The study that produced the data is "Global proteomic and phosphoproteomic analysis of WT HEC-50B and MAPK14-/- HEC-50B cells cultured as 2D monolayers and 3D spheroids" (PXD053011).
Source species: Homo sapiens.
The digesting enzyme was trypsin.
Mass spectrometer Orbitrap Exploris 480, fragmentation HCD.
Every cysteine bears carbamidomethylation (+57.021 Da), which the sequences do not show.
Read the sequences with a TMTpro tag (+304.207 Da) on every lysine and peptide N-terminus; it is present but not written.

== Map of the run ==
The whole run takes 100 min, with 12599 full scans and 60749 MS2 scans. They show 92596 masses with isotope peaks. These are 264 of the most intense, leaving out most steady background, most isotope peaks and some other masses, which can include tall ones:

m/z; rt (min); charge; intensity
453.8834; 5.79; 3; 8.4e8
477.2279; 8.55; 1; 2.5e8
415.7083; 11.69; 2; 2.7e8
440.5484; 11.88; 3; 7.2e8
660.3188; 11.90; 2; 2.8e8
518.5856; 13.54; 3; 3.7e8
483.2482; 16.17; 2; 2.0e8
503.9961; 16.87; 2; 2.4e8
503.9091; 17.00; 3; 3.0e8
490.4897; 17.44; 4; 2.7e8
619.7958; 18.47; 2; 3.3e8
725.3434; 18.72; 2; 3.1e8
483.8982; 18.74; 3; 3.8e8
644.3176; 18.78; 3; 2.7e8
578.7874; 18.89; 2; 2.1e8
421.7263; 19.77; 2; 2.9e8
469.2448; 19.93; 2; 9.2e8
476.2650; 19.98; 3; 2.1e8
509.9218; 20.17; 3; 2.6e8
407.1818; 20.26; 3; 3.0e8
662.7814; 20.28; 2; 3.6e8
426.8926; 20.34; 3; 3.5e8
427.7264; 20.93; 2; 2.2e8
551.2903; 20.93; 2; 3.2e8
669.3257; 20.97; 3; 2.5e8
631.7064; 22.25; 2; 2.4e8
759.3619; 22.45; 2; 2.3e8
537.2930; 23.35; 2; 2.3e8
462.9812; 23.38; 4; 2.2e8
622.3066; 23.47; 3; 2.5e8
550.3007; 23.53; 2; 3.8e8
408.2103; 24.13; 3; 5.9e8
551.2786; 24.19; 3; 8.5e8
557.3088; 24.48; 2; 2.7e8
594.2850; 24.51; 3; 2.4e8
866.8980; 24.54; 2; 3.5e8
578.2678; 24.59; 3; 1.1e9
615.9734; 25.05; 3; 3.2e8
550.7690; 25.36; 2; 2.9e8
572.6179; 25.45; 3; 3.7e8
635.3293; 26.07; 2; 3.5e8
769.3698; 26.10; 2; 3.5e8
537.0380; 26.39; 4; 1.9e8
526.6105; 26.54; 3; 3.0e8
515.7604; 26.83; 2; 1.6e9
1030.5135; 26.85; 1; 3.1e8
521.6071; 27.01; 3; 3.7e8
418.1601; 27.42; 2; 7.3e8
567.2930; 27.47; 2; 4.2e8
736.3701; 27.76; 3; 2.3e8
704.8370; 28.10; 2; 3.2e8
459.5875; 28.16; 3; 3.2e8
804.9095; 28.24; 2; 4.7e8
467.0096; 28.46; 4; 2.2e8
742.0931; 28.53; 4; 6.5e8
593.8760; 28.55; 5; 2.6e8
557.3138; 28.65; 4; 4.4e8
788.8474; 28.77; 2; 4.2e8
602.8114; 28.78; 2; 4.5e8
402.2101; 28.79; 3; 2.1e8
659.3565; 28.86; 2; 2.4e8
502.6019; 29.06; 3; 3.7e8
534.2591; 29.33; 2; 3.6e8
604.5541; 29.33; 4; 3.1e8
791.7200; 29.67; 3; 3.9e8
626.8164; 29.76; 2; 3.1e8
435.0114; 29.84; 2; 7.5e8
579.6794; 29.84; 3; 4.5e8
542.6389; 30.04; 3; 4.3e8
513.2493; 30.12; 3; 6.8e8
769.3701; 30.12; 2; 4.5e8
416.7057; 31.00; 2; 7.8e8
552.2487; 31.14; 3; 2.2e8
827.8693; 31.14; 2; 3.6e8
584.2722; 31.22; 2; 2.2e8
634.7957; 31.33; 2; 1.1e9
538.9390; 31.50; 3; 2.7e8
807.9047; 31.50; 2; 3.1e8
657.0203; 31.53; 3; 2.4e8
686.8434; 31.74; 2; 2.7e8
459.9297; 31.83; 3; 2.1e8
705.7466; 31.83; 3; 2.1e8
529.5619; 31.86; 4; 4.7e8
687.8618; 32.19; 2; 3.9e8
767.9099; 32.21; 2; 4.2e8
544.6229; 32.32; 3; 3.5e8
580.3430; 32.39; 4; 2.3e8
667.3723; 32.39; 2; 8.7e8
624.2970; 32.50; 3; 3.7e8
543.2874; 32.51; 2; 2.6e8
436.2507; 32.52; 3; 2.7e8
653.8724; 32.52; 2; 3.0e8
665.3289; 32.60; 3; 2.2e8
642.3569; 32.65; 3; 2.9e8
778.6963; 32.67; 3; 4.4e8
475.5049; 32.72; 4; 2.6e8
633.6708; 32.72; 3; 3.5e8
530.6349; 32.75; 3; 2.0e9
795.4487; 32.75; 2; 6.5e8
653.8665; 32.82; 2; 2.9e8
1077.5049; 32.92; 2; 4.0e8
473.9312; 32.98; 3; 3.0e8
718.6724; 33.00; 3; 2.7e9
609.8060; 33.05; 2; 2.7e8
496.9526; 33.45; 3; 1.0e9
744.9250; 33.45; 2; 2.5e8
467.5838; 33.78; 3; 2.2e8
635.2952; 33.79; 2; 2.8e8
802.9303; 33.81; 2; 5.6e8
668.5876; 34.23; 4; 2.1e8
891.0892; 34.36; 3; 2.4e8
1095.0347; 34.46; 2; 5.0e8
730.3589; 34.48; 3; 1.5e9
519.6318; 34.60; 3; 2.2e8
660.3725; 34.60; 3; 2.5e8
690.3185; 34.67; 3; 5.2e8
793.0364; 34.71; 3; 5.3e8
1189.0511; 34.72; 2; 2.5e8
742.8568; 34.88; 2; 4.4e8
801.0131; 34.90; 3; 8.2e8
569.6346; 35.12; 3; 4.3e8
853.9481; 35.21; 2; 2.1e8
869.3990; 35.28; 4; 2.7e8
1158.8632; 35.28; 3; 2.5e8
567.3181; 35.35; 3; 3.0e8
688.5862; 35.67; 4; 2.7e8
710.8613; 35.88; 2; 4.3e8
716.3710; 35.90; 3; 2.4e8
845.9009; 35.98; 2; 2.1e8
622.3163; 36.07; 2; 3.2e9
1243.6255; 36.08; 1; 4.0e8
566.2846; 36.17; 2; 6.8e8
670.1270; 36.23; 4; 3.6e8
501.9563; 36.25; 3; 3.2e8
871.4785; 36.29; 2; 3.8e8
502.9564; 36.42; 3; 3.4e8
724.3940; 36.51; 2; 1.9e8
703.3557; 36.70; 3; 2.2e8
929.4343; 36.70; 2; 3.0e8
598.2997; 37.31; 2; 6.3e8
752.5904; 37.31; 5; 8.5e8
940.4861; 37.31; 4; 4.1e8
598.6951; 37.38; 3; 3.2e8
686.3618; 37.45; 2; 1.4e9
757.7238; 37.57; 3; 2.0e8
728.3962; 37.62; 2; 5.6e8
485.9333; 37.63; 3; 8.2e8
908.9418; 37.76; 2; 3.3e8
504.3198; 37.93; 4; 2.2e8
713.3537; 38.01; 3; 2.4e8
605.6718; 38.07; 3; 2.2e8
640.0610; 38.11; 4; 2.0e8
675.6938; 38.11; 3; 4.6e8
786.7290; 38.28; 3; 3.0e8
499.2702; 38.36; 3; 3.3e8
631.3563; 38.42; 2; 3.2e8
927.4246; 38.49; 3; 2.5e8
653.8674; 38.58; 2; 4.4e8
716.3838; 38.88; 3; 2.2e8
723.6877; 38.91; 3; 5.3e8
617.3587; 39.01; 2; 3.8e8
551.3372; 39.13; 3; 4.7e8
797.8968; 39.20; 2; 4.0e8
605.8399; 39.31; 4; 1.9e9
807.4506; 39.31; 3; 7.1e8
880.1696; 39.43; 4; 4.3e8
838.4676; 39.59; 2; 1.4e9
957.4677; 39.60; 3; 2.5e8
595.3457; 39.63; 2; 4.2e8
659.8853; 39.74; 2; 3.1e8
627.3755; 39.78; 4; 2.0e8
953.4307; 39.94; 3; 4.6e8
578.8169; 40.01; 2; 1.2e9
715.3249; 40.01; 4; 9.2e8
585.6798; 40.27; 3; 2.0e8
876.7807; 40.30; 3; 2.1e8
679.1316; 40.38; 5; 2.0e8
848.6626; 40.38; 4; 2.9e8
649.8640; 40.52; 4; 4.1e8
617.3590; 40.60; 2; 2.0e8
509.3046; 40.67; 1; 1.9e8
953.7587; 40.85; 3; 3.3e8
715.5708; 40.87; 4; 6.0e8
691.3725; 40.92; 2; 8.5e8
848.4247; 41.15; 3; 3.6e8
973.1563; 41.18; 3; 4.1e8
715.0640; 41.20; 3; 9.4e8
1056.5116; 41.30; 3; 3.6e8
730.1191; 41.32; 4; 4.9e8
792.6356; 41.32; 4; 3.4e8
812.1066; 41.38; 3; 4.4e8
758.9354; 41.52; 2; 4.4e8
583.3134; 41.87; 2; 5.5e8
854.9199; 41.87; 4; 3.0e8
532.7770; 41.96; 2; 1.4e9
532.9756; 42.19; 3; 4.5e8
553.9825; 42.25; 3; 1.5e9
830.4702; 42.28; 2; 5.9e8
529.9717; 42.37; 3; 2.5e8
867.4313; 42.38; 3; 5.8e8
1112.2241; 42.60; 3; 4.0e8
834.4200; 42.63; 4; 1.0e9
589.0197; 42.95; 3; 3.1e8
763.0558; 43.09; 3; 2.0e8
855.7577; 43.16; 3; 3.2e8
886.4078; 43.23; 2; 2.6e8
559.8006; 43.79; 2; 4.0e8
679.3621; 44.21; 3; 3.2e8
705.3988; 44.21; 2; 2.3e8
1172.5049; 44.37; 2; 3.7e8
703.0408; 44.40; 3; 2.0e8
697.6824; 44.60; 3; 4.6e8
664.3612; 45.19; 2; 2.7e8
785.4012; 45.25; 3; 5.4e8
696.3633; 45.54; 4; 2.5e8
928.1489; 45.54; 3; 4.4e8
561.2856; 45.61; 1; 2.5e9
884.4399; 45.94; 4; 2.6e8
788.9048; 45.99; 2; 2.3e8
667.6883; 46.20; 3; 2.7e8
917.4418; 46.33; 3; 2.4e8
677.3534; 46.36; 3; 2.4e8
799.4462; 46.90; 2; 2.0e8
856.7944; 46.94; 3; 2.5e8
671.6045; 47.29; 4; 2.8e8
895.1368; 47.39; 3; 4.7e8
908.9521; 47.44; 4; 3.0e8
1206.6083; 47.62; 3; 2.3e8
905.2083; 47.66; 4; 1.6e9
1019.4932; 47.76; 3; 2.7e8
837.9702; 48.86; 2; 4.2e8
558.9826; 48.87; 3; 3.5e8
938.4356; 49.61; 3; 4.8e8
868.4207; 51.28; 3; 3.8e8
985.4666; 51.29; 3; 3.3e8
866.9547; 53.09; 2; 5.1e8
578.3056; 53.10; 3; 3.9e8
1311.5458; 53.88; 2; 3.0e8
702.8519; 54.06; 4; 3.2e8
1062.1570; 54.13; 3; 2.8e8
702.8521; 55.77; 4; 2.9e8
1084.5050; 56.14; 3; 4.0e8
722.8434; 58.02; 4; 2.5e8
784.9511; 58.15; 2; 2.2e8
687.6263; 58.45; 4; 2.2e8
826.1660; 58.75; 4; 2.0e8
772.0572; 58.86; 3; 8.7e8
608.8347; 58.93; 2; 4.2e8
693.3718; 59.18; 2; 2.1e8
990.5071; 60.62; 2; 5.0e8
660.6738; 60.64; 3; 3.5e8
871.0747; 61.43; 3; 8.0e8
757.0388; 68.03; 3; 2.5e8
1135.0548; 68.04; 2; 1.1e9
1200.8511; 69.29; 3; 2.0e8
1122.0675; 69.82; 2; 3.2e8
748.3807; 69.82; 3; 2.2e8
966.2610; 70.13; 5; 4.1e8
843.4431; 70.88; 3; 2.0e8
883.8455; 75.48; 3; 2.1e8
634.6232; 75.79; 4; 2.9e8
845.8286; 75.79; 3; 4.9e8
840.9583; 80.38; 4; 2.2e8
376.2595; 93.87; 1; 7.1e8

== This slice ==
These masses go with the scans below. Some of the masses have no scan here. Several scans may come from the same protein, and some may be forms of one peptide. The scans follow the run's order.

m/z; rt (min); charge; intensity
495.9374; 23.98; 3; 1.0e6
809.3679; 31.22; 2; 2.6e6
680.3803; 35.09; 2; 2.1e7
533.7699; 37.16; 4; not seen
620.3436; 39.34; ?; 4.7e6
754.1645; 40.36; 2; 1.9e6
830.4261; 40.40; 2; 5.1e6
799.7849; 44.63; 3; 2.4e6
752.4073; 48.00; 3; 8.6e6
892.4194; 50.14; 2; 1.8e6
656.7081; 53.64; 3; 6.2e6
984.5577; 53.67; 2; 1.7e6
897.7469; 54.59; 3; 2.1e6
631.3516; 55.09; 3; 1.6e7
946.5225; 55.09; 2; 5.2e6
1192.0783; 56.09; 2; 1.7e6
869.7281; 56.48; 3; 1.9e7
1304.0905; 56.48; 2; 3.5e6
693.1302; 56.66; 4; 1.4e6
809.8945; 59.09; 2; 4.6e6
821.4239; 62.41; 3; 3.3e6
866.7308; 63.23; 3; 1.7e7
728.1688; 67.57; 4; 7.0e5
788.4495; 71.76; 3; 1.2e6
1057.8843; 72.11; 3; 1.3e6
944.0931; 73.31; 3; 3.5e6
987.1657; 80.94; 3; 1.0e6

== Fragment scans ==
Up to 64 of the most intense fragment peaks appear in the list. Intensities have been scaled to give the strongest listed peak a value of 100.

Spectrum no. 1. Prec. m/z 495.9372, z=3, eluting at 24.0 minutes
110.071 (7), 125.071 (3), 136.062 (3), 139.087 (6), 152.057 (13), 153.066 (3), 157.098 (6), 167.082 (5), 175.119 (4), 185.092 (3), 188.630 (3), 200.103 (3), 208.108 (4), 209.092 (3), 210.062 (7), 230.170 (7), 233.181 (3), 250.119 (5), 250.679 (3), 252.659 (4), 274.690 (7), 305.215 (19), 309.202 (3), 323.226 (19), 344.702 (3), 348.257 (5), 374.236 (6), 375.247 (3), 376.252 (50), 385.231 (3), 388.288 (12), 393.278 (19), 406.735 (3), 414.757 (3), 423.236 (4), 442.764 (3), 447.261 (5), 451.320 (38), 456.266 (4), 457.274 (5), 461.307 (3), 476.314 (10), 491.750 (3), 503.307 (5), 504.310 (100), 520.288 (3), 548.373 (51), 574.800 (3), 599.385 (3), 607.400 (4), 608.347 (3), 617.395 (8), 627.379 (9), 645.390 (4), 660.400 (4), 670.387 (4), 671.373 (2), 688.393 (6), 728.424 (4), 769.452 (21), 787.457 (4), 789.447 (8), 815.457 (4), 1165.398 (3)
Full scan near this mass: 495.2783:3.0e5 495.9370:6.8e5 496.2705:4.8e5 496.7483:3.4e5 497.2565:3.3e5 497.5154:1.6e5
Possible peptides: no peptide assigned

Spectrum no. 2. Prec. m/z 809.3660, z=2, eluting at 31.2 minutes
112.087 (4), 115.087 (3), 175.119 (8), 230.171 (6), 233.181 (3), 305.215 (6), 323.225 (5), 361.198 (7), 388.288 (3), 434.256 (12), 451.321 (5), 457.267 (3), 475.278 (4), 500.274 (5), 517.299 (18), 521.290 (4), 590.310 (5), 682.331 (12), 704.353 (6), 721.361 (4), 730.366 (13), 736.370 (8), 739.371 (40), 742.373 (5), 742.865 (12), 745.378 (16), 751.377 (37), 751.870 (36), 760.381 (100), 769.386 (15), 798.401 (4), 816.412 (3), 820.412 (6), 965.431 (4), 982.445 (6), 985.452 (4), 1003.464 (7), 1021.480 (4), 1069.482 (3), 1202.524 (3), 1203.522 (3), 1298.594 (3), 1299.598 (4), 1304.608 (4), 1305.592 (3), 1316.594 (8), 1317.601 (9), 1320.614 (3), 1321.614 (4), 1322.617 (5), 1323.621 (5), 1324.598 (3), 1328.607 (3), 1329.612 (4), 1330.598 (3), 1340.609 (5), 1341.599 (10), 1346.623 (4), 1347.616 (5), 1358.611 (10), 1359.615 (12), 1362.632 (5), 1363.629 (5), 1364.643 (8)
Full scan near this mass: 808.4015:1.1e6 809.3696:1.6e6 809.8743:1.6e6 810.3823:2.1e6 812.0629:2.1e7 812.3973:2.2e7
Possible peptides:
- ESSNPS[Phospho]DRWR, 0.45
- ESS[Phospho]NPSDRWR, 0.45
Protein: RNA-binding motif protein, X-linked 2 (RBMX2, Q9Y388)
Fragment assignments for the leading candidate: {"imm(R-NH3)": 112.09, "y1": 175.12, "whole tag": 305.22, "y2": 361.20, "b1": 434.26, "y3-NH3": 500.27, "y3": 517.30, "b2": 521.29, "b3-H2O": 590.31, "b4-H2O": 704.35, "precursor-H3PO4++": 760.38, "y6-H3PO4": 798.40, "b7-H3PO4": 1003.46}

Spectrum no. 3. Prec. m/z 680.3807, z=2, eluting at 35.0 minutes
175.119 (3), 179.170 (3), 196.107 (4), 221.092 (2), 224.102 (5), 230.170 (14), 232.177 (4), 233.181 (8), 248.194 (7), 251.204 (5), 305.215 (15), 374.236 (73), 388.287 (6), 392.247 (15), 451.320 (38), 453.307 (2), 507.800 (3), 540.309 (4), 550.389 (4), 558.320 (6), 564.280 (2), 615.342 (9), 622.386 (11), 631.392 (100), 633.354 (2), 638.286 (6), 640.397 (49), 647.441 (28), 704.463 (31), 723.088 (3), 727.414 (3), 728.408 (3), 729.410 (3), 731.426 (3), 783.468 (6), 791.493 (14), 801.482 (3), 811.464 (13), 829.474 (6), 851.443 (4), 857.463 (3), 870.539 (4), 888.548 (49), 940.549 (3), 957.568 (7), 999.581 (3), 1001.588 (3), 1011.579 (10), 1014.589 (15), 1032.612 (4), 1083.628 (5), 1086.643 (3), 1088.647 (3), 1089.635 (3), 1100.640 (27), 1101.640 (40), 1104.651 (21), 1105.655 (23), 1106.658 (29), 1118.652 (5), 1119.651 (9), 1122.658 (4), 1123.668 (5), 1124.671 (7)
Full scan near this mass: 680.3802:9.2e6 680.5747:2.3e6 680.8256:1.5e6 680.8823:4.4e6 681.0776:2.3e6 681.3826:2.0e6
Possible peptides:
- S[Phospho]PSGPVK, 0.99
Protein: Ashwin (C2orf49, Q9BVC5)
Fragment assignments: {"whole tag": 305.22, "y1": 451.32, "y2": 550.39, "b3-H3PO4": 558.32, "b4-H3PO4": 615.34, "precursor-H3PO4++": 631.39, "b3-H2O": 638.29, "y3": 647.44, "y4": 704.46, "y5": 791.49, "b6-H3PO4": 811.46, "y6-H2O": 870.54, "y6": 888.55}

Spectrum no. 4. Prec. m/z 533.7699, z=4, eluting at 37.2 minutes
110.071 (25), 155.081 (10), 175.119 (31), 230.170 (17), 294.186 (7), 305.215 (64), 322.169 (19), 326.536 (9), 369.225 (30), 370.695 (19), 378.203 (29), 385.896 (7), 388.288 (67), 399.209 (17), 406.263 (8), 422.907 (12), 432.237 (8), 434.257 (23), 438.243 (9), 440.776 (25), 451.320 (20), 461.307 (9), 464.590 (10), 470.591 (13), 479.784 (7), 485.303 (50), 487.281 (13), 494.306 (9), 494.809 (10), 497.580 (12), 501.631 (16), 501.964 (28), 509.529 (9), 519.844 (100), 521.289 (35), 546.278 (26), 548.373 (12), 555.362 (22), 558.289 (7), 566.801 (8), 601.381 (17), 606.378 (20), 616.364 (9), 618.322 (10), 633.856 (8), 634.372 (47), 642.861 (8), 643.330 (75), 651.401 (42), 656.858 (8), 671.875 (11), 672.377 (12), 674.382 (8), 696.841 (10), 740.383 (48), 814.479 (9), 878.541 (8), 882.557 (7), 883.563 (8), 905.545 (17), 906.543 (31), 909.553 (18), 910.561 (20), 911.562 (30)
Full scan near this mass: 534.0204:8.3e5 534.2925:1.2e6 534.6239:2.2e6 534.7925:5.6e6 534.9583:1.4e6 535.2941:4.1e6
Possible peptides:
- RPPRS[Phospho]PGMEPPFSHR, 0.99
Protein: Telomerase protein component 1 (TEP1, Q99973)
Fragment assignments: {"imm(H)": 110.07, "y1": 175.12, "whole tag": 305.22, "y5++": 322.17, "y6++": 370.70, "b7+++": 378.20, "y3": 399.21, "b4++": 406.26, "b5-H3PO4++": 440.78, "y4": 546.28, "b7-NH3++": 558.29, "b7++": 566.80, "y5": 643.33, "b9++": 696.84, "y6": 740.38}

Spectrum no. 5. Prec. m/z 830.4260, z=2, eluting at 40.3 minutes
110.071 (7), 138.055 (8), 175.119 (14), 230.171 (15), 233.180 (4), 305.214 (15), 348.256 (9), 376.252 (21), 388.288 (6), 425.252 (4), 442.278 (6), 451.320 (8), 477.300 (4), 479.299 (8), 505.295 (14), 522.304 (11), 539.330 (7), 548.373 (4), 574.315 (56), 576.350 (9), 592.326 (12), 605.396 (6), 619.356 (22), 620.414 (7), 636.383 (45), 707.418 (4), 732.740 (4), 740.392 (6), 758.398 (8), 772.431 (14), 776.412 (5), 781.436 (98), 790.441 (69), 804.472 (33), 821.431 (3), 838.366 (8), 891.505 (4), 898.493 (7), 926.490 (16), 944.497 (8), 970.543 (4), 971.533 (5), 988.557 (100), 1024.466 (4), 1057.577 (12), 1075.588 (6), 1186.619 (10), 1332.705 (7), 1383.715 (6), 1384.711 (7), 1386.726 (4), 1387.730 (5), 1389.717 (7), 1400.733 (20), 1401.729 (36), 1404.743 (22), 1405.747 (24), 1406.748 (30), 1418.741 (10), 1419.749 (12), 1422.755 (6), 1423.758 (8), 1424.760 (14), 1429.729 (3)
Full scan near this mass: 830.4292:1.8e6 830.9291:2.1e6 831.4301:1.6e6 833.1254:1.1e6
Possible peptides:
- AES[Phospho]PSPAPPPGLR, 0.99
Protein: Spindlin interactor and repressor of chromatin-binding protein (SPINDOC, Q9BUA3)
Fragment assignments: {"y1": 175.12, "whole tag": 305.21, "a1": 348.26, "b1": 376.25, "y4-NH3": 425.25, "y4": 442.28, "a2": 477.30, "b2": 505.30, "y5-NH3": 522.30, "y5": 539.33, "b3-H3PO4": 574.32, "y6-NH3": 619.36, "y6": 636.38, "y7": 707.42, "b5-H3PO4": 758.40, "precursor-H3PO4++": 781.44, "y8": 804.47, "b5-H2O": 838.37, "y9": 891.51, "b7-H3PO4": 926.49, "y10-H2O": 970.54, "y10-NH3": 971.53, "y10": 988.56, "b7": 1024.47, "y11-H3PO4": 1057.58, "y12-H3PO4": 1186.62}

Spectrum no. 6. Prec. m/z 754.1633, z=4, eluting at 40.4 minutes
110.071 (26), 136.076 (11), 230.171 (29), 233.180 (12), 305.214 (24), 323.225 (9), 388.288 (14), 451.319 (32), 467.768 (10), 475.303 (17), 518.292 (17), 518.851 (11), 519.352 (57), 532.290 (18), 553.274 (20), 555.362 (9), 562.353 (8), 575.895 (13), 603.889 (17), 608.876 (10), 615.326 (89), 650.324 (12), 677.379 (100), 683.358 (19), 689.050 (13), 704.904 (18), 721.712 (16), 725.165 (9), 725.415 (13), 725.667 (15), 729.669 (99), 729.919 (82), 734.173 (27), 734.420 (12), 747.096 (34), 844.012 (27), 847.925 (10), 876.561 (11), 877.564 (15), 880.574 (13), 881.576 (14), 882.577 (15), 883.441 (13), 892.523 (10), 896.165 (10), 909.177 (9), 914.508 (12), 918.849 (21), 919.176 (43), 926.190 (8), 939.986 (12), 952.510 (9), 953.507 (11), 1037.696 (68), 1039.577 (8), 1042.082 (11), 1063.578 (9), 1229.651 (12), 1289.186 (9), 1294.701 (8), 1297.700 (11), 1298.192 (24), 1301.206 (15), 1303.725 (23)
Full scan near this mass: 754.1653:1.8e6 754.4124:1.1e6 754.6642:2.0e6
Possible peptides:
- GVTDTREPS[Phospho]PGSHSALPGKK, 0.90
Protein: Centrosomal protein of 72 kDa (CEP72, Q9P209)
Fragment assignments: {"imm(H)": 110.07, "whole tag": 305.21, "y1": 451.32, "b6++": 467.77, "y4++": 519.35, "b7++": 532.29, "b3": 562.35, "y5++": 575.90, "b9-H3PO4++": 615.33, "b4": 677.38, "precursor-H3PO4++++": 729.67, "precursor-H3PO4++++ isotope": 729.92, "y11++": 844.01, "b14-H3PO4++": 847.93, "b15-H3PO4++": 883.44, "b16-H3PO4++": 939.99, "y4": 1037.70, "b7": 1063.58, "b9-H3PO4": 1229.65}

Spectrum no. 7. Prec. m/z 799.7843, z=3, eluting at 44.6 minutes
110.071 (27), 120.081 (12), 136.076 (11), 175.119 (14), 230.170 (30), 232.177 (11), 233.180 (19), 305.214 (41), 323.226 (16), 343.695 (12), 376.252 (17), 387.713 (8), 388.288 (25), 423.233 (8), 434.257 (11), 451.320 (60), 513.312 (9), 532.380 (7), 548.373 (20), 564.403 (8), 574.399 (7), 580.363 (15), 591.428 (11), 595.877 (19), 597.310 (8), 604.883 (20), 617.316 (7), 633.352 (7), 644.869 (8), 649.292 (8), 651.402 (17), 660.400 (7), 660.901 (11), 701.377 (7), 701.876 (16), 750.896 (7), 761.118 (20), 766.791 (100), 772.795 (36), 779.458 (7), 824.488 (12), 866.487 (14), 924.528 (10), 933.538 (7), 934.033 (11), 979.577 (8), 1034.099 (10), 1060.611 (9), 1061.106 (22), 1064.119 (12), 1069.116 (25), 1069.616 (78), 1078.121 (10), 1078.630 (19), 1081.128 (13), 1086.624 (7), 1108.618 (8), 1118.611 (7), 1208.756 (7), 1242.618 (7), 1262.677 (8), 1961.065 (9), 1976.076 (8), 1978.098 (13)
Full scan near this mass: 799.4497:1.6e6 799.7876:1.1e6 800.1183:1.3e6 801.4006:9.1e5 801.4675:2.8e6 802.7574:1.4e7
Possible peptides:
- LRS[Phospho]KDELSQAEK via the M+1 peak, 0.99
Protein: Disabled homolog 2-interacting protein (DAB2IP, Q5VWQ8)
Fragment assignments: {"whole tag": 305.21, "y1": 451.32, "b2": 574.40, "y2": 580.36, "b5-H3PO4++": 595.88, "b5++": 644.87, "y3": 651.40, "b6-H3PO4++": 660.40, "b6-H3PO4++ isotope": 660.90, "precursor-H3PO4+++": 766.79, "y4": 779.46, "b9-H3PO4++": 824.49, "y5": 866.49, "b11-H3PO4++": 924.53, "y6": 979.58, "y7": 1108.62}

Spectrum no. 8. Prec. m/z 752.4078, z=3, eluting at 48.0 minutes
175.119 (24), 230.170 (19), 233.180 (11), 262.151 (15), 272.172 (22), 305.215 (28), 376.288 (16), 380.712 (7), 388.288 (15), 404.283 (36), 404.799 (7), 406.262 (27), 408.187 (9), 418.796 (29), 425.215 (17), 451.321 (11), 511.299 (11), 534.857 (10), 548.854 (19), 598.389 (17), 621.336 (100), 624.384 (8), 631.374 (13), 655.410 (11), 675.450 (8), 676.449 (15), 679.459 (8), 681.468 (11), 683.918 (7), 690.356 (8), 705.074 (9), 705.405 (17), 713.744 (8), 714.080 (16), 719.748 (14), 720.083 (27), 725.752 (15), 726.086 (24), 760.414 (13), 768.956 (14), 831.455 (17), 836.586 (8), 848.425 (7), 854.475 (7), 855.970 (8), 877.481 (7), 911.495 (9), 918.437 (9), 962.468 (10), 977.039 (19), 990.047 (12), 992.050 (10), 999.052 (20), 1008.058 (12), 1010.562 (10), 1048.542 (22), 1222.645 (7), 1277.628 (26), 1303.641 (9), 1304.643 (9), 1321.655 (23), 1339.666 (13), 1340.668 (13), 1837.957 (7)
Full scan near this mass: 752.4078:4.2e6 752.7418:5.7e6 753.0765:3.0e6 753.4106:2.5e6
Possible peptides:
- VKPYVNGTS[Phospho]PVYSR, 0.98
Protein: Inhibitor of Bruton tyrosine kinase (IBTK, Q9P2D0)
Fragment assignments: {"y1": 175.12, "y2": 262.15, "whole tag": 305.22, "a1": 376.29, "b1": 404.28, "y3-NH3": 408.19, "b2++": 418.80, "y3": 425.22, "b4++": 548.85, "b5++": 598.39, "y5": 621.34, "b6++": 655.41, "b7++": 683.92, "y6-H3PO4": 690.36, "precursor-H3PO4+++": 719.75, "precursor-H3PO4+++ isotope": 720.08, "b9-H3PO4++": 768.96, "b2": 836.59, "y8-H3PO4": 848.43, "y13-H3PO4++": 877.48, "y9-H3PO4": 962.47, "y12-H3PO4": 1321.66}

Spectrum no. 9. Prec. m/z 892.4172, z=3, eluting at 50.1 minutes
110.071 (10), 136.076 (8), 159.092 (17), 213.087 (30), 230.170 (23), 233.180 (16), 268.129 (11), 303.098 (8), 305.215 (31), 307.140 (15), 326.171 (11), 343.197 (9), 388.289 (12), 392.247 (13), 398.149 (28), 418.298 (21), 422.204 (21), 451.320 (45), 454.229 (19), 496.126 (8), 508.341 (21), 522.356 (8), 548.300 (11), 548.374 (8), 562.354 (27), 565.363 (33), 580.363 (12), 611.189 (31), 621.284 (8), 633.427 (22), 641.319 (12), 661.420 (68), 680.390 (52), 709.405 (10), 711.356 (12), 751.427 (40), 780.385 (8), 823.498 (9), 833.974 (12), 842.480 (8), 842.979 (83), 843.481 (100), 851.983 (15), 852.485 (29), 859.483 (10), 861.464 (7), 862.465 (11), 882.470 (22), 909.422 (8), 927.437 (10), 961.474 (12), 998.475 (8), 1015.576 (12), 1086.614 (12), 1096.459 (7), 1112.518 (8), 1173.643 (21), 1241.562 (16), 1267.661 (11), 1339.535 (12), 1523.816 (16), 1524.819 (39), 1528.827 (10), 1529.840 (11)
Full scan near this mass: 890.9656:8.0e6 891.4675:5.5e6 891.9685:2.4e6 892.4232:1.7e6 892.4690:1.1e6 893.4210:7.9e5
Possible peptides:
- SS[Phospho]SYSEANEPDLQMAN[Deamidated]GGK via the M+1 peak, 0.90
Protein: Disabled homolog 2-interacting protein (DAB2IP, Q5VWQ8)
Fragment assignments: {"imm(Y)": 136.08, "whole tag": 305.22, "int PDL": 326.17, "b1": 392.25, "y1": 451.32, "int PDLQ": 454.23, "y2": 508.34, "b3-H3PO4": 548.30, "y3": 565.36, "y4": 680.39, "b4-H3PO4": 711.36, "y5": 751.43, "y6": 882.47, "b6-H3PO4": 927.44, "b7-H3PO4": 998.48, "b7": 1096.46, "b8-H3PO4": 1112.52, "b9-H3PO4": 1241.56, "b9": 1339.54}

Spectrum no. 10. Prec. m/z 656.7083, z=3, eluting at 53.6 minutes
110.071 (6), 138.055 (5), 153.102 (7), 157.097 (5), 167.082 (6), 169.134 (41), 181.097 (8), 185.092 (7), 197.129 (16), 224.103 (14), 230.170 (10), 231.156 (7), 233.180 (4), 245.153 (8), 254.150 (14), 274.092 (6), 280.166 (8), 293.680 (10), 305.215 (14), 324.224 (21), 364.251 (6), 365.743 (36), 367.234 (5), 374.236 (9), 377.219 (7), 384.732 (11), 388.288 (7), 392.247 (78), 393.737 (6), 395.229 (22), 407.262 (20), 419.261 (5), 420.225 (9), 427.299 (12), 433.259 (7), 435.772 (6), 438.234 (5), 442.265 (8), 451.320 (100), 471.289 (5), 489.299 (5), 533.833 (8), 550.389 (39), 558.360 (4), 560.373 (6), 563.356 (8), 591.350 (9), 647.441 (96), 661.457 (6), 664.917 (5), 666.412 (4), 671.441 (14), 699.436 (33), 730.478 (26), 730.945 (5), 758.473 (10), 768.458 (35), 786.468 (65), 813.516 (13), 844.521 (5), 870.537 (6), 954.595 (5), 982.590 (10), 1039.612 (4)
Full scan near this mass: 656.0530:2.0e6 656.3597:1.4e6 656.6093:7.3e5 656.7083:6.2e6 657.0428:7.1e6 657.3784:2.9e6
Possible peptides:
- SPPLSPVGTT[Phospho]PVK, 0.95
Protein: Ashwin (C2orf49, Q9BVC5)
Fragment assignments: {"int VG": 157.10, "int SP-H2O": 167.08, "int PV-CO": 169.13, "int SP": 185.09, "int PV": 197.13, "int PVG": 254.15, "whole tag": 305.22, "y3++": 324.22, "a1": 364.25, "y4-H3PO4++": 365.74, "b1": 392.25, "int PPLS": 395.23, "y1": 451.32, "b2-H2O": 471.29, "b2": 489.30, "y2": 550.39, "a3": 558.36, "int PPLSPV": 591.35, "y3": 647.44, "a4": 671.44, "b4": 699.44, "y4-H3PO4": 730.48, "a5": 758.47, "b5-H2O": 768.46, "b5": 786.47, "a7": 954.60, "b7": 982.59, "b8": 1039.61}

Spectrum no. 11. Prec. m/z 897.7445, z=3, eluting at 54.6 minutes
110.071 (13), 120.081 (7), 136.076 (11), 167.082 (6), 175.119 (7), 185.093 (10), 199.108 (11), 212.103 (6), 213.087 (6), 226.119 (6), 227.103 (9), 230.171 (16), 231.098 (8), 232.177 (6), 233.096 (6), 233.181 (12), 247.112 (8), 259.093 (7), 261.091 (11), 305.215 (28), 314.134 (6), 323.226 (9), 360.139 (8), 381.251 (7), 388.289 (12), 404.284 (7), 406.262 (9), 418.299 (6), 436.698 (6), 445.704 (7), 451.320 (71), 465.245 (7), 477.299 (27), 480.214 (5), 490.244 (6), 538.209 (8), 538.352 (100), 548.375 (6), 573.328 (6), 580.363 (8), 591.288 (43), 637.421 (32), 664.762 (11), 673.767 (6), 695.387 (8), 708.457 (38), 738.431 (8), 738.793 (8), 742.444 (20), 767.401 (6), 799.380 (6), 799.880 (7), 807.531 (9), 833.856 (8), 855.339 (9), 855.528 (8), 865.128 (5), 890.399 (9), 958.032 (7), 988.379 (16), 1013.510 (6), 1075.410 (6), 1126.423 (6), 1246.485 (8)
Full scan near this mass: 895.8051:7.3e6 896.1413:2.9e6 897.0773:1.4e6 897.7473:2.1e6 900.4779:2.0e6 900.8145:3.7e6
Possible peptides:
- CGS[Phospho]PSDSSTTEEMEVAVSK via the M+2 peak, 0.98
Protein: RAC-beta serine/threonine-protein kinase (AKT2, P31751)
Fragment assignments: {"int PS-H2O": 167.08, "int PS": 185.09, "int TE-H2O": 213.09, "int TE": 231.10, "int EM-CO": 233.10, "int EE": 259.09, "int EM": 261.09, "whole tag": 305.22, "int TEE": 360.14, "y1": 451.32, "b1": 465.25, "y2": 538.35, "b3-H3PO4": 591.29, "y3": 637.42, "y4": 708.46, "y5": 807.53, "b5-H2O": 855.34, "b6-H3PO4": 890.40, "b6": 988.38, "b7": 1075.41}

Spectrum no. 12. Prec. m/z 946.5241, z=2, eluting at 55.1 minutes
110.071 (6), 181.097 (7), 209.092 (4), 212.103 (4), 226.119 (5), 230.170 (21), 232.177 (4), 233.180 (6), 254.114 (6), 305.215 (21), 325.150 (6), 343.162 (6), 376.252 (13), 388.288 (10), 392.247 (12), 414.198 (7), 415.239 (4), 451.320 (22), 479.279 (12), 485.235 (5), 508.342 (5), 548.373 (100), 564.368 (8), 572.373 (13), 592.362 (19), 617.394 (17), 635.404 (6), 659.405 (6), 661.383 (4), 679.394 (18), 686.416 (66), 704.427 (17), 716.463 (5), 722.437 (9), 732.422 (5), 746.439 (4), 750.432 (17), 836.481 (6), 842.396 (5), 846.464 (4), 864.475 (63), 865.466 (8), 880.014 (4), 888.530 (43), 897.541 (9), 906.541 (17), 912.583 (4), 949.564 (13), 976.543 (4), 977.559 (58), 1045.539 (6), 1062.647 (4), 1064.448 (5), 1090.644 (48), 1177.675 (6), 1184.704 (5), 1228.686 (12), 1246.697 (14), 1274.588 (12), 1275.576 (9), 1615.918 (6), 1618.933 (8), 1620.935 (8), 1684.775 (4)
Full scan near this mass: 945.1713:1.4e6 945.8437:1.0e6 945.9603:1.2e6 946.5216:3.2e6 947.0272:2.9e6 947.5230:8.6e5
Possible peptides:
- SSLSANIISS[Phospho]PK, 0.95
Protein: Ubiquitin carboxyl-terminal hydrolase 32 (USP32, Q8NFA0)
Fragment assignments: {"whole tag": 305.22, "b1": 392.25, "y1": 451.32, "b2": 479.28, "y2": 548.37, "a3": 564.37, "b3": 592.36, "y3-H3PO4": 617.39, "b4-H2O": 661.38, "b4": 679.39, "y4-H3PO4": 704.43, "a5": 722.44, "b5-H2O": 732.42, "b5": 750.43, "a6": 836.48, "b6-H2O": 846.46, "b6": 864.48, "precursor-H3PO4++": 897.54, "a7": 949.56, "b7": 977.56, "a8": 1062.65, "b8": 1090.64, "b9": 1177.68, "b10-H3PO4": 1246.70}

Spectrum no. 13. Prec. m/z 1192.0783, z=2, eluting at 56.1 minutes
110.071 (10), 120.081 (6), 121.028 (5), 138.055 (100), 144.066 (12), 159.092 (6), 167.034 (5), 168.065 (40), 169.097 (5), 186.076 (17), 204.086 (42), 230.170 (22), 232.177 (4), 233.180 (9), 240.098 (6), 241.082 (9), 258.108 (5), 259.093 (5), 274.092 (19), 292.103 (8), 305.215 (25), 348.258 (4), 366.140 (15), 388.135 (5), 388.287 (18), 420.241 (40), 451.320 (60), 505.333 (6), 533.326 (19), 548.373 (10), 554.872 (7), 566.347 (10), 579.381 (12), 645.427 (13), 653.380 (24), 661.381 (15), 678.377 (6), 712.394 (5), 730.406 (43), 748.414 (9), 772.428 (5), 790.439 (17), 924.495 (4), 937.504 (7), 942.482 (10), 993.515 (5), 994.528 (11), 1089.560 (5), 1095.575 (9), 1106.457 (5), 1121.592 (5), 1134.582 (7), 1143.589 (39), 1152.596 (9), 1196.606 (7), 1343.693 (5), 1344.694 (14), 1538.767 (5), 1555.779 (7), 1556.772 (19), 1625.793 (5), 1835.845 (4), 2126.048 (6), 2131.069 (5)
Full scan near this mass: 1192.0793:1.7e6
Possible peptides:
- DLQS[Phospho]PDFTTGFHSDK, 0.99
Protein: Inhibitor of Bruton tyrosine kinase (IBTK, Q9P2D0)
Fragment assignments: {"imm(H)": 110.07, "imm(F)": 120.08, "whole tag": 305.22, "b1": 420.24, "y1": 451.32, "a2": 505.33, "b2": 533.33, "y2": 566.35, "y3": 653.38, "b3": 661.38, "b4-H3PO4": 730.41, "y4-H2O": 772.43, "y4": 790.44, "y5": 937.50, "b6-H3PO4": 942.48, "y6": 994.53, "b7-H3PO4": 1089.56, "y7": 1095.58, "y9": 1343.69, "y11": 1555.78}

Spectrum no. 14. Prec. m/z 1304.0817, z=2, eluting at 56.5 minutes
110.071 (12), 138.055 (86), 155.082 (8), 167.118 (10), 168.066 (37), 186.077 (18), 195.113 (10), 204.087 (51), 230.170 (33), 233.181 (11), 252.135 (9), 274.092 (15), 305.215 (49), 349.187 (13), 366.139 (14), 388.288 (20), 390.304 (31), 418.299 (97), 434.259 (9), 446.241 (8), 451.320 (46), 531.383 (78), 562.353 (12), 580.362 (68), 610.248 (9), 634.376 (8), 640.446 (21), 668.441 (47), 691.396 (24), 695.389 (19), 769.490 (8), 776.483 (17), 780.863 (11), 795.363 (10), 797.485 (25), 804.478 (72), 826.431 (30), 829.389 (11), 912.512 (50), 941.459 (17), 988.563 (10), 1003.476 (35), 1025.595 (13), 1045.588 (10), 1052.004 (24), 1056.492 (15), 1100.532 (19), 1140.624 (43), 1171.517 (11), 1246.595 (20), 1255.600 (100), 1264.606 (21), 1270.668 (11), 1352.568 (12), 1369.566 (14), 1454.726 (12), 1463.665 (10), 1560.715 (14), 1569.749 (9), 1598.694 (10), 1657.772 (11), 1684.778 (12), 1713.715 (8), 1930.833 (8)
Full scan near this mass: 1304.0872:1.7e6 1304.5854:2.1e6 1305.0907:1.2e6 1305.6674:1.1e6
Possible peptides:
- LLHEDLDES[Phospho]DDDMDEK, 0.99
Protein: Arf-GAP with SH3 domain, ANK repeat and PH domain-containing protein 2 (ASAP2, O43150)
Fragment assignments: {"imm(H)": 110.07, "whole tag": 305.22, "a1": 390.30, "b1": 418.30, "y1": 451.32, "b2": 531.38, "y2-H2O": 562.35, "y2": 580.36, "a3": 640.45, "b3": 668.44, "y3": 695.39, "a4": 769.49, "b4": 797.49, "y4": 826.43, "b5": 912.51, "y5": 941.46, "b6": 1025.60, "y6": 1056.49, "b7": 1140.62, "y7": 1171.52, "y9-H3PO4": 1369.57}

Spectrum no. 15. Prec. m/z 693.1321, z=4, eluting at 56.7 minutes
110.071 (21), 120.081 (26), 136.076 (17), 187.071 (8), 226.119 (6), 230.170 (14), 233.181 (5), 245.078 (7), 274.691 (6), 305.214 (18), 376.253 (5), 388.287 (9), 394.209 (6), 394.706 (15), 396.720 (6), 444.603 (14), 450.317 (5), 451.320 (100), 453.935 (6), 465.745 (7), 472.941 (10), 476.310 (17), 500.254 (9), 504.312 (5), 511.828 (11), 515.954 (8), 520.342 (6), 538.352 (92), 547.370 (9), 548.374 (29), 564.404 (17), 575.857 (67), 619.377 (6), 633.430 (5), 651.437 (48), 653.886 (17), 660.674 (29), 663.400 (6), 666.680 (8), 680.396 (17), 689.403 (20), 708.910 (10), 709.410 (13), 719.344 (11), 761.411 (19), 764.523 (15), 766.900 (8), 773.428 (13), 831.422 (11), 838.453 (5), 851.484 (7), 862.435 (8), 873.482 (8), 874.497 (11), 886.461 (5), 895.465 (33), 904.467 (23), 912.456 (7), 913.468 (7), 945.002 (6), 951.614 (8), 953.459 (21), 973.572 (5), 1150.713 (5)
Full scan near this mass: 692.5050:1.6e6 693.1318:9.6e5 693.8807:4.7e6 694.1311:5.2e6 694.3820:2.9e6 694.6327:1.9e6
Possible peptides:
- KVDAQSS[Phospho]AGEEDVLLSK via the M+1 peak, 0.85
- KVDAQS[Phospho]SAGEEDVLLSK via the M+1 peak, 0.10
Protein: Ubiquitin carboxyl-terminal hydrolase 32 (USP32, Q8NFA0)
Fragment assignments for the leading candidate: {"int DA": 187.07, "int ED": 245.08, "whole tag": 305.21, "y1": 451.32, "b3++": 476.31, "b4++": 511.83, "y2-H2O": 520.34, "y2": 538.35, "b5++": 575.86, "b6++": 619.38, "y3-H2O": 633.43, "y3": 651.44, "b7-H3PO4++": 653.89, "b8-H3PO4++": 689.40, "y4": 764.52, "b9++": 766.90, "b10++": 831.42, "b12-H3PO4++": 904.47, "b3": 951.61, "b12++": 953.46, "b5": 1150.71}

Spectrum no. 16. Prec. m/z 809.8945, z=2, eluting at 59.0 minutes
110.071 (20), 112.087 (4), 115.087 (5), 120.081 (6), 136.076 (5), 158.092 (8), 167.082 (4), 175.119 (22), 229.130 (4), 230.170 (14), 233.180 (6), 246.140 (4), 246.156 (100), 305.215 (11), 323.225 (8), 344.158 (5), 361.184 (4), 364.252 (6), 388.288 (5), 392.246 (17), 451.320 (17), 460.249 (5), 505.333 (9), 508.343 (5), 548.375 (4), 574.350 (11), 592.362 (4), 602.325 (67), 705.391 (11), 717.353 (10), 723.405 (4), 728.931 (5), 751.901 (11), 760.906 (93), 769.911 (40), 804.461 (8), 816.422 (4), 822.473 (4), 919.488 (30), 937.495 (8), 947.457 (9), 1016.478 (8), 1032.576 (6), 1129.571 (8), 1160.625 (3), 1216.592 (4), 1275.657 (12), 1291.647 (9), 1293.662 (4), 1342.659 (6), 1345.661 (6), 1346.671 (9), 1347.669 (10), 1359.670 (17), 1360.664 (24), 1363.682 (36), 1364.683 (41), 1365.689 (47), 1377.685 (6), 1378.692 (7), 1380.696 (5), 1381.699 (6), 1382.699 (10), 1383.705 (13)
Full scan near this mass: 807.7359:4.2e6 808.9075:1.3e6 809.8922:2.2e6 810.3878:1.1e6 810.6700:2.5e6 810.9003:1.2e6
Possible peptides:
- SLS[Phospho]MVDLQDAR, 0.99
Protein: Disabled homolog 2-interacting protein (DAB2IP, Q5VWQ8)
Fragment assignments: {"imm(R-NH3)": 112.09, "y1-NH3": 158.09, "y1": 175.12, "y2-NH3": 229.13, "y2": 246.16, "whole tag": 305.22, "y3-NH3": 344.16, "y3": 361.18, "a1": 364.25, "b1": 392.25, "b2": 505.33, "b3-H3PO4": 574.35, "y5": 602.33, "b4-H3PO4": 705.39, "y6": 717.35, "precursor-H3PO4++": 760.91, "b5-H3PO4": 804.46, "y7": 816.42, "b6-H3PO4": 919.49, "y8": 947.46, "y9-H3PO4": 1016.48, "b7-H3PO4": 1032.58, "y10-H3PO4": 1129.57, "b8-H3PO4": 1160.63, "b9-H3PO4": 1275.66}

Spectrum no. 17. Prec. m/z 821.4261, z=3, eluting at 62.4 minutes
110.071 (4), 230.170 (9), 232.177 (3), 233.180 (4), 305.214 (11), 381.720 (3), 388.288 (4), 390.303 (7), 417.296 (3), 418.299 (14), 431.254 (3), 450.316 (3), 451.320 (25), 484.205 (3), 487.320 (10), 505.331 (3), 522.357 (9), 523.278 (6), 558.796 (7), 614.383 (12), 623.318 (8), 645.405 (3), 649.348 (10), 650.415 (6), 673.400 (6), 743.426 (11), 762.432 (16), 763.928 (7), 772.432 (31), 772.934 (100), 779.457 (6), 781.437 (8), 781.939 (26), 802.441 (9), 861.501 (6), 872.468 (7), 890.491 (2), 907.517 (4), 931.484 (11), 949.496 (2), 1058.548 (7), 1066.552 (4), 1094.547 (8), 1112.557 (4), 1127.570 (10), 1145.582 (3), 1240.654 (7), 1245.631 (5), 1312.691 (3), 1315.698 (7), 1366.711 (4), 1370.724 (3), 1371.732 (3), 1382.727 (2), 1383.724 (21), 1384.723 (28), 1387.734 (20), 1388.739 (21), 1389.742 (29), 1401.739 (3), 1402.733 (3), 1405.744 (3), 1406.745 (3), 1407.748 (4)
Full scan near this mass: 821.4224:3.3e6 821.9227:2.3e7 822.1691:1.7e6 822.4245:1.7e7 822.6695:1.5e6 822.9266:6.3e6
Possible peptides:
- DTQIVS[Phospho]DAEVIQEQAK, 0.90
Protein: Inactive histone-lysine N-methyltransferase 2E (KMT2E, Q8IZD2)
Fragment assignments: {"whole tag": 305.21, "y4-NH3++": 381.72, "y1": 451.32, "y2-NH3": 505.33, "y2": 522.36, "b3": 649.35, "y3": 650.42, "b4": 762.43, "y4": 779.46, "b5": 861.50, "y5-NH3": 890.49, "y5": 907.52, "b9-H3PO4": 1245.63}

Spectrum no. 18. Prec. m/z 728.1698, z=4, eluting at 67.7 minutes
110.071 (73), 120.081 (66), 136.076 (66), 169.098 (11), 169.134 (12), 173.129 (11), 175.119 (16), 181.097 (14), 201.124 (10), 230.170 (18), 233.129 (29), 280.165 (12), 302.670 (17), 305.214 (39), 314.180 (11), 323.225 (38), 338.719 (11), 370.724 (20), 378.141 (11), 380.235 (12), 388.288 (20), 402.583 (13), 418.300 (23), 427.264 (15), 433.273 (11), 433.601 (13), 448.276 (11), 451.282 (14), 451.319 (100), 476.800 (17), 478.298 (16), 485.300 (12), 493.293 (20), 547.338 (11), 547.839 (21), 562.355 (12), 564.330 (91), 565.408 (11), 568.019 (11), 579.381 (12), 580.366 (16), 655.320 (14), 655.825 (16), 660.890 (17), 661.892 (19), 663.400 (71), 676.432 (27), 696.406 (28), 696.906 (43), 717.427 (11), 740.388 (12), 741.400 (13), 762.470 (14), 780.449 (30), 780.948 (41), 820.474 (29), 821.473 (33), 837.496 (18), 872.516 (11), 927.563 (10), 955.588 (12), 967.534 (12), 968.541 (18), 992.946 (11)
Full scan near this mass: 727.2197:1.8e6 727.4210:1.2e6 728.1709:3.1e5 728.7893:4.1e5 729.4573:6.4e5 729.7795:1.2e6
Possible peptides:
- DKLEPEAPALALPVT[Phospho]PQK, 0.99
Protein: RNA polymerase II-associated protein 1 (RPAP1, Q9BWH6)
Fragment assignments: {"whole tag": 305.21, "y3++": 338.72, "int PVT[Phospho]": 378.14, "y4-H3PO4++": 380.24, "y1": 451.32, "y6-H3PO4++": 478.30, "b4++": 547.84, "y2-NH3": 562.36, "y2": 579.38, "b6++": 660.89, "y3": 676.43, "b7++": 696.41, "b7++ isotope": 696.91, "b9++": 780.45, "b9++ isotope": 780.95, "b11++": 872.52, "y6-H3PO4": 955.59}

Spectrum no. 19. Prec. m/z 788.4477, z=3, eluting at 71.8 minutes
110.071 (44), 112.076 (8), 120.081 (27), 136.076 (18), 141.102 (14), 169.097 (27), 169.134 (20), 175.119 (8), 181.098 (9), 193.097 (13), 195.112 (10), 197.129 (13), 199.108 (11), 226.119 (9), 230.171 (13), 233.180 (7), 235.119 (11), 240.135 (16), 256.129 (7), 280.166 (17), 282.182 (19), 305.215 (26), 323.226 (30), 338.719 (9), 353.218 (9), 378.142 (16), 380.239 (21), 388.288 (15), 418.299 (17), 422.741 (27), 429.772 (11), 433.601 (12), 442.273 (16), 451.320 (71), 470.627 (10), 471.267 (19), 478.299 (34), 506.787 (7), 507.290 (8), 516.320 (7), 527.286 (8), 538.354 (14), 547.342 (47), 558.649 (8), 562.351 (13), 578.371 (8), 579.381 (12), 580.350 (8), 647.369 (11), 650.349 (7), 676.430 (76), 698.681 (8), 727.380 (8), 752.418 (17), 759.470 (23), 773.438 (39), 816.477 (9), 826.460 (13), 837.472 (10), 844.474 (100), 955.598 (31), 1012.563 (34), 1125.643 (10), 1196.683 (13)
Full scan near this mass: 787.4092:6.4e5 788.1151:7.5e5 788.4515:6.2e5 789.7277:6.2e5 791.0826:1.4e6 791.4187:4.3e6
Possible peptides:
- LEPEAPALALPVT[Phospho]PQK via the M+1 peak, 0.99
Protein: RNA polymerase II-associated protein 1 (RPAP1, Q9BWH6)
Fragment assignments: {"int AP-CO": 141.10, "int AP": 169.10, "int PV-CO": 169.13, "int PV": 197.13, "int PQ": 226.12, "int APA": 240.14, "int PAL": 282.18, "whole tag": 305.22, "y3++": 338.72, "int APAL": 353.22, "int PVT[Phospho]": 378.14, "y4-H3PO4++": 380.24, "b1": 418.30, "y5-H3PO4++": 429.77, "y1": 451.32, "y6-H3PO4++": 478.30, "y6++": 527.29, "b2": 547.34, "y2-NH3": 562.35, "y2": 579.38, "y3": 676.43, "y4-H3PO4": 759.47, "b4": 773.44, "a5": 816.48, "b5-H2O": 826.46, "b5": 844.47, "y6-H3PO4": 955.60, "b7": 1012.56, "b8": 1125.64, "b9": 1196.68}

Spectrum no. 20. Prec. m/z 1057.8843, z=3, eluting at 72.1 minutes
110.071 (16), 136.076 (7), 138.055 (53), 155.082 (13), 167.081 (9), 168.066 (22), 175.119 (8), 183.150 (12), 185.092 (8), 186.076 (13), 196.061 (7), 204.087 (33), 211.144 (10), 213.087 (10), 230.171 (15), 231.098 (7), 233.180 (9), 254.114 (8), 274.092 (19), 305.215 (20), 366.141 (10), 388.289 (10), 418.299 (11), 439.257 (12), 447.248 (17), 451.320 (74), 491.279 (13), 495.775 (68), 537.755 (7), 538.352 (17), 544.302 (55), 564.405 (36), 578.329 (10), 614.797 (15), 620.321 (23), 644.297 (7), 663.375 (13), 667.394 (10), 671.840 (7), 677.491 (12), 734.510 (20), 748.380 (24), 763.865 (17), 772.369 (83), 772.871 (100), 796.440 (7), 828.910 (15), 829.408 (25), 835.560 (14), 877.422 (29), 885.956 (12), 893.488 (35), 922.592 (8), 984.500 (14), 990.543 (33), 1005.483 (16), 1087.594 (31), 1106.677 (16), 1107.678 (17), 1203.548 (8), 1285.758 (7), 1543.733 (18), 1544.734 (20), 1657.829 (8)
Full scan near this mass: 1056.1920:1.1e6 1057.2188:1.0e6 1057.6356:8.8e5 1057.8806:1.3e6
Possible peptides:
- RSDSSGGYNLSDIIQS[Phospho]PSSTGLLK via the M+1 peak, 0.85
Protein: Inhibitor of Bruton tyrosine kinase (IBTK, Q9P2D0)
Fragment assignments: {"imm(Y)": 136.08, "whole tag": 305.22, "y1": 451.32, "y2": 564.41, "b9++": 614.80, "b3": 663.38, "y3": 677.49, "y4": 734.51, "b12++": 772.37, "b12++ isotope": 772.87, "b13++": 828.91, "b13++ isotope": 829.41, "y5": 835.56, "y6": 922.59, "y8": 1106.68, "y8 isotope": 1107.68, "b12": 1543.73, "b12 isotope": 1544.73}

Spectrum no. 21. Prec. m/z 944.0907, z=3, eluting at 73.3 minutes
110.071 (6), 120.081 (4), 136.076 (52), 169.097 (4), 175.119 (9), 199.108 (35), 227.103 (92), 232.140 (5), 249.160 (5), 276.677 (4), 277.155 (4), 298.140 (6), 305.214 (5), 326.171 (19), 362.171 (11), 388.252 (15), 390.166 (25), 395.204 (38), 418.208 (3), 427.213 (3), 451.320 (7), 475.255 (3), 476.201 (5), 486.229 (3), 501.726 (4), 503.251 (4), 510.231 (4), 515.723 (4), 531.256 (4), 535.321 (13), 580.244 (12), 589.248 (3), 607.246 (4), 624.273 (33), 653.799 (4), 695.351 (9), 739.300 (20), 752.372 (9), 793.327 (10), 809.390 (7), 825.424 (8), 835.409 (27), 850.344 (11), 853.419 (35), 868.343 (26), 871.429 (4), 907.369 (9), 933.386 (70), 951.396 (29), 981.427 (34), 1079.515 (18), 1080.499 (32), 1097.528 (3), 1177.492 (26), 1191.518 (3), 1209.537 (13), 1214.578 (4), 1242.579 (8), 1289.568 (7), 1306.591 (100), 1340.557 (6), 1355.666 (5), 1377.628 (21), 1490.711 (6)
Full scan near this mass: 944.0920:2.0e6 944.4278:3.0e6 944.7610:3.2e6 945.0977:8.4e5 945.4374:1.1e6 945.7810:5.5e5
Possible peptides:
- T[Phospho]FCGTPEYLAPEVLEDNDYGR, 0.99
Protein: RAC-beta serine/threonine-protein kinase (AKT2, P31751) (or a close relative)
Fragment assignments: {"imm(F)": 120.08, "imm(Y)": 136.08, "int AP": 169.10, "y1": 175.12, "int TP": 199.11, "int PE": 227.10, "y2": 232.14, "int YL-CO": 249.16, "int YL": 277.16, "int APE": 298.14, "whole tag": 305.21, "int PEV": 326.17, "int PEY": 390.17, "y3": 395.20, "b1": 486.23, "int PEYL": 503.25, "y4": 510.23, "b2-H3PO4": 535.32, "y5-NH3": 607.25, "y5": 624.27, "y11++": 653.80, "b3-H3PO4": 695.35, "y6": 739.30, "b4-H3PO4": 752.37, "b3": 793.33, "b4": 850.34, "b5-H3PO4": 853.42, "y7": 868.34, "b5-H2O": 933.39, "b5": 951.40, "y8": 981.43, "b7-H3PO4": 1079.52, "y9": 1080.50, "b7": 1177.49, "y10-H2O": 1191.52, "y10": 1209.54, "b8-H3PO4": 1242.58, "y11-NH3": 1289.57, "y11": 1306.59, "b8": 1340.56, "b9-H3PO4": 1355.67, "y12": 1377.63, "y13": 1490.71}

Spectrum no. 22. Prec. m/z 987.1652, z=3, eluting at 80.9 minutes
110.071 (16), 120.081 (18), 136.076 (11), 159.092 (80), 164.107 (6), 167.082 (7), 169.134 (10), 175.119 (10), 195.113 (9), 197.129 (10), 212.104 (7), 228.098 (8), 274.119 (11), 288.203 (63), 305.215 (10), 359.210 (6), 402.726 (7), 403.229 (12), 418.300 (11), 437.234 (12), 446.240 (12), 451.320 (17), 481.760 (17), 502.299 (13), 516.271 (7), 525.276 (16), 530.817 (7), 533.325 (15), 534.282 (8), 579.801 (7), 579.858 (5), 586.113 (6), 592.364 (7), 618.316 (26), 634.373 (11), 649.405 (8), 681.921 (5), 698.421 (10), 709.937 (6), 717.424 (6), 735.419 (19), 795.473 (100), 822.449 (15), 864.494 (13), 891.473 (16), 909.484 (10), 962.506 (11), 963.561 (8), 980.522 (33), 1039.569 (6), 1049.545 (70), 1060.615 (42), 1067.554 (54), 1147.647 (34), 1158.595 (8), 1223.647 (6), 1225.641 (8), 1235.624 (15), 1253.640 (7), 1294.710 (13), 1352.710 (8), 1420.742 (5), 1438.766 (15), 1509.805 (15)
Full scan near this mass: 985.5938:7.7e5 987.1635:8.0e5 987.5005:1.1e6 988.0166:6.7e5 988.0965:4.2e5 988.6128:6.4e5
Possible peptides:
- IDTTSSASWVAGSFSPVS[Phospho]PPVVDLR, 0.99
Protein: Inhibitor of Bruton tyrosine kinase (IBTK, Q9P2D0)
Fragment assignments: {"imm(F)": 120.08, "imm(W)": 159.09, "int PV-CO": 169.13, "y1": 175.12, "int PP": 195.11, "int PV": 197.13, "int SW": 274.12, "y2": 288.20, "whole tag": 305.22, "y3": 403.23, "b1": 418.30, "y4": 502.30, "y10-H3PO4++": 530.82, "b2": 533.33, "y10++": 579.80, "b3": 634.37, "y6": 698.42, "b4": 735.42, "y7": 795.47, "b5": 822.45, "y8-H3PO4": 864.49, "b6-H2O": 891.47, "b6": 909.48, "b7-H2O": 962.51, "y9-H3PO4": 963.56, "b7": 980.52, "b8-H2O": 1049.55, "y10-H3PO4": 1060.62, "b8": 1067.55, "y11-H3PO4": 1147.65, "y10": 1158.60, "a9": 1225.64, "b9-H2O": 1235.62, "b9": 1253.64, "y12-H3PO4": 1294.71, "b10": 1352.71, "y14-H3PO4": 1438.77, "y15-H3PO4": 1509.81}

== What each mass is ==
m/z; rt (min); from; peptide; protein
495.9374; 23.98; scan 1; no label; -
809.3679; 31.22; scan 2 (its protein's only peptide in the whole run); ESSNPS[Phospho]DRWR (site uncertain); RBMX2 (rests on one peptide)
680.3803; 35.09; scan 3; S[Phospho]PSGPVK; C2orf49
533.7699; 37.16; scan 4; RPPRS[Phospho]PGMEPPFSHR; TEP1
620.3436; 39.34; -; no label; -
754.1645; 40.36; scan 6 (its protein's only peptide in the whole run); GVTDTREPS[Phospho]PGSHSALPGKK; CEP72 (rests on one peptide)
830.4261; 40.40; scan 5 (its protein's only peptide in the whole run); AES[Phospho]PSPAPPPGLR; SPINDOC (rests on one peptide)
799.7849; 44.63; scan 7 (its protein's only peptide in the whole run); LRS[Phospho]KDELSQAEK via the M+1 peak; DAB2IP (rests on one peptide)
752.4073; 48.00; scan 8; VKPYVNGTS[Phospho]PVYSR; IBTK
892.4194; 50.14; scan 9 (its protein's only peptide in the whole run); SS[Phospho]SYSEANEPDLQMAN[Deamidated]GGK via the M+1 peak; DAB2IP (rests on one peptide)
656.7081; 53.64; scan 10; SPPLSPVGTT[Phospho]PVK; C2orf49
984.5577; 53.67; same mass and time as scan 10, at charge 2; SPPLSPVGTT[Phospho]PVK; C2orf49
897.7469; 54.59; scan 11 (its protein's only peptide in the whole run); CGS[Phospho]PSDSSTTEEMEVAVSK via the M+2 peak; AKT2 (rests on one peptide)
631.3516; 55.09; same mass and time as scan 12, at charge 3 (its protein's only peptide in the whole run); SSLSANIISS[Phospho]PK; USP32 (rests on one peptide)
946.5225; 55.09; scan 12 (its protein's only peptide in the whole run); SSLSANIISS[Phospho]PK; USP32 (rests on one peptide)
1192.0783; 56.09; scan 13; DLQS[Phospho]PDFTTGFHSDK; IBTK
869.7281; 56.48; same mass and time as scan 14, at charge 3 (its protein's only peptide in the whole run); LLHEDLDES[Phospho]DDDMDEK; ASAP2 (rests on one peptide)
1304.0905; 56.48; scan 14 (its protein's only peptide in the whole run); LLHEDLDES[Phospho]DDDMDEK; ASAP2 (rests on one peptide)
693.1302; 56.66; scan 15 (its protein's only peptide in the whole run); KVDAQSS[Phospho]AGEEDVLLSK via the M+1 peak (site uncertain); USP32 (rests on one peptide)
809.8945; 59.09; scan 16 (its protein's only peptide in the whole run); SLS[Phospho]MVDLQDAR; DAB2IP (rests on one peptide)
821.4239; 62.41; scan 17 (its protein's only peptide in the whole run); DTQIVS[Phospho]DAEVIQEQAK; KMT2E (rests on one peptide)
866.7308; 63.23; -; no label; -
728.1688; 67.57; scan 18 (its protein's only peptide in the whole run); DKLEPEAPALALPVT[Phospho]PQK; RPAP1 (rests on one peptide)
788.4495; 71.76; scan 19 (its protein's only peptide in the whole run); LEPEAPALALPVT[Phospho]PQK via the M+1 peak; RPAP1 (rests on one peptide)
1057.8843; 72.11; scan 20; RSDSSGGYNLSDIIQS[Phospho]PSSTGLLK via the M+1 peak; IBTK
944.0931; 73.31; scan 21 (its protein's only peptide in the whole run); T[Phospho]FCGTPEYLAPEVLEDNDYGR; AKT2 (or a close relative) (rests on one peptide)
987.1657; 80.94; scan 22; IDTTSSASWVAGSFSPVS[Phospho]PPVVDLR; IBTK

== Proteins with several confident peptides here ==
- Scans 3 and 10: 2 peptides of Ashwin (C2orf49, Q9BVC5). These scans cover residues 182-201 of its 232 residues.
- Scans 7, 9 and 16: 3 peptides of Disabled homolog 2-interacting protein (DAB2IP, Q5VWQ8). These scans cover residues 726-755 and 1029-1040 of its 1189 residues.
- Scans 8, 13, 20 and 22: 4 peptides of Inhibitor of Bruton tyrosine kinase (IBTK, Q9P2D0). These scans cover residues 989-1012, 1042-1056, 1061-1074 and 1099-1123 of its 1353 residues.
- Scans 11 and 21: 2 peptides of RAC-beta serine/threonine-protein kinase (AKT2, P31751). These scans cover residues 124-142 and 309-329 of its 481 residues. 1 of the peptides could also come from a close relative.
- Scans 12 and 15: 2 peptides of Ubiquitin carboxyl-terminal hydrolase 32 (USP32, Q8NFA0). These scans cover residues 1344-1360 and 1363-1374 of its 1604 residues.
- Scans 18 and 19: 2 peptides of RNA polymerase II-associated protein 1 (RPAP1, Q9BWH6). These scans cover residues 307-324 of its 1393 residues.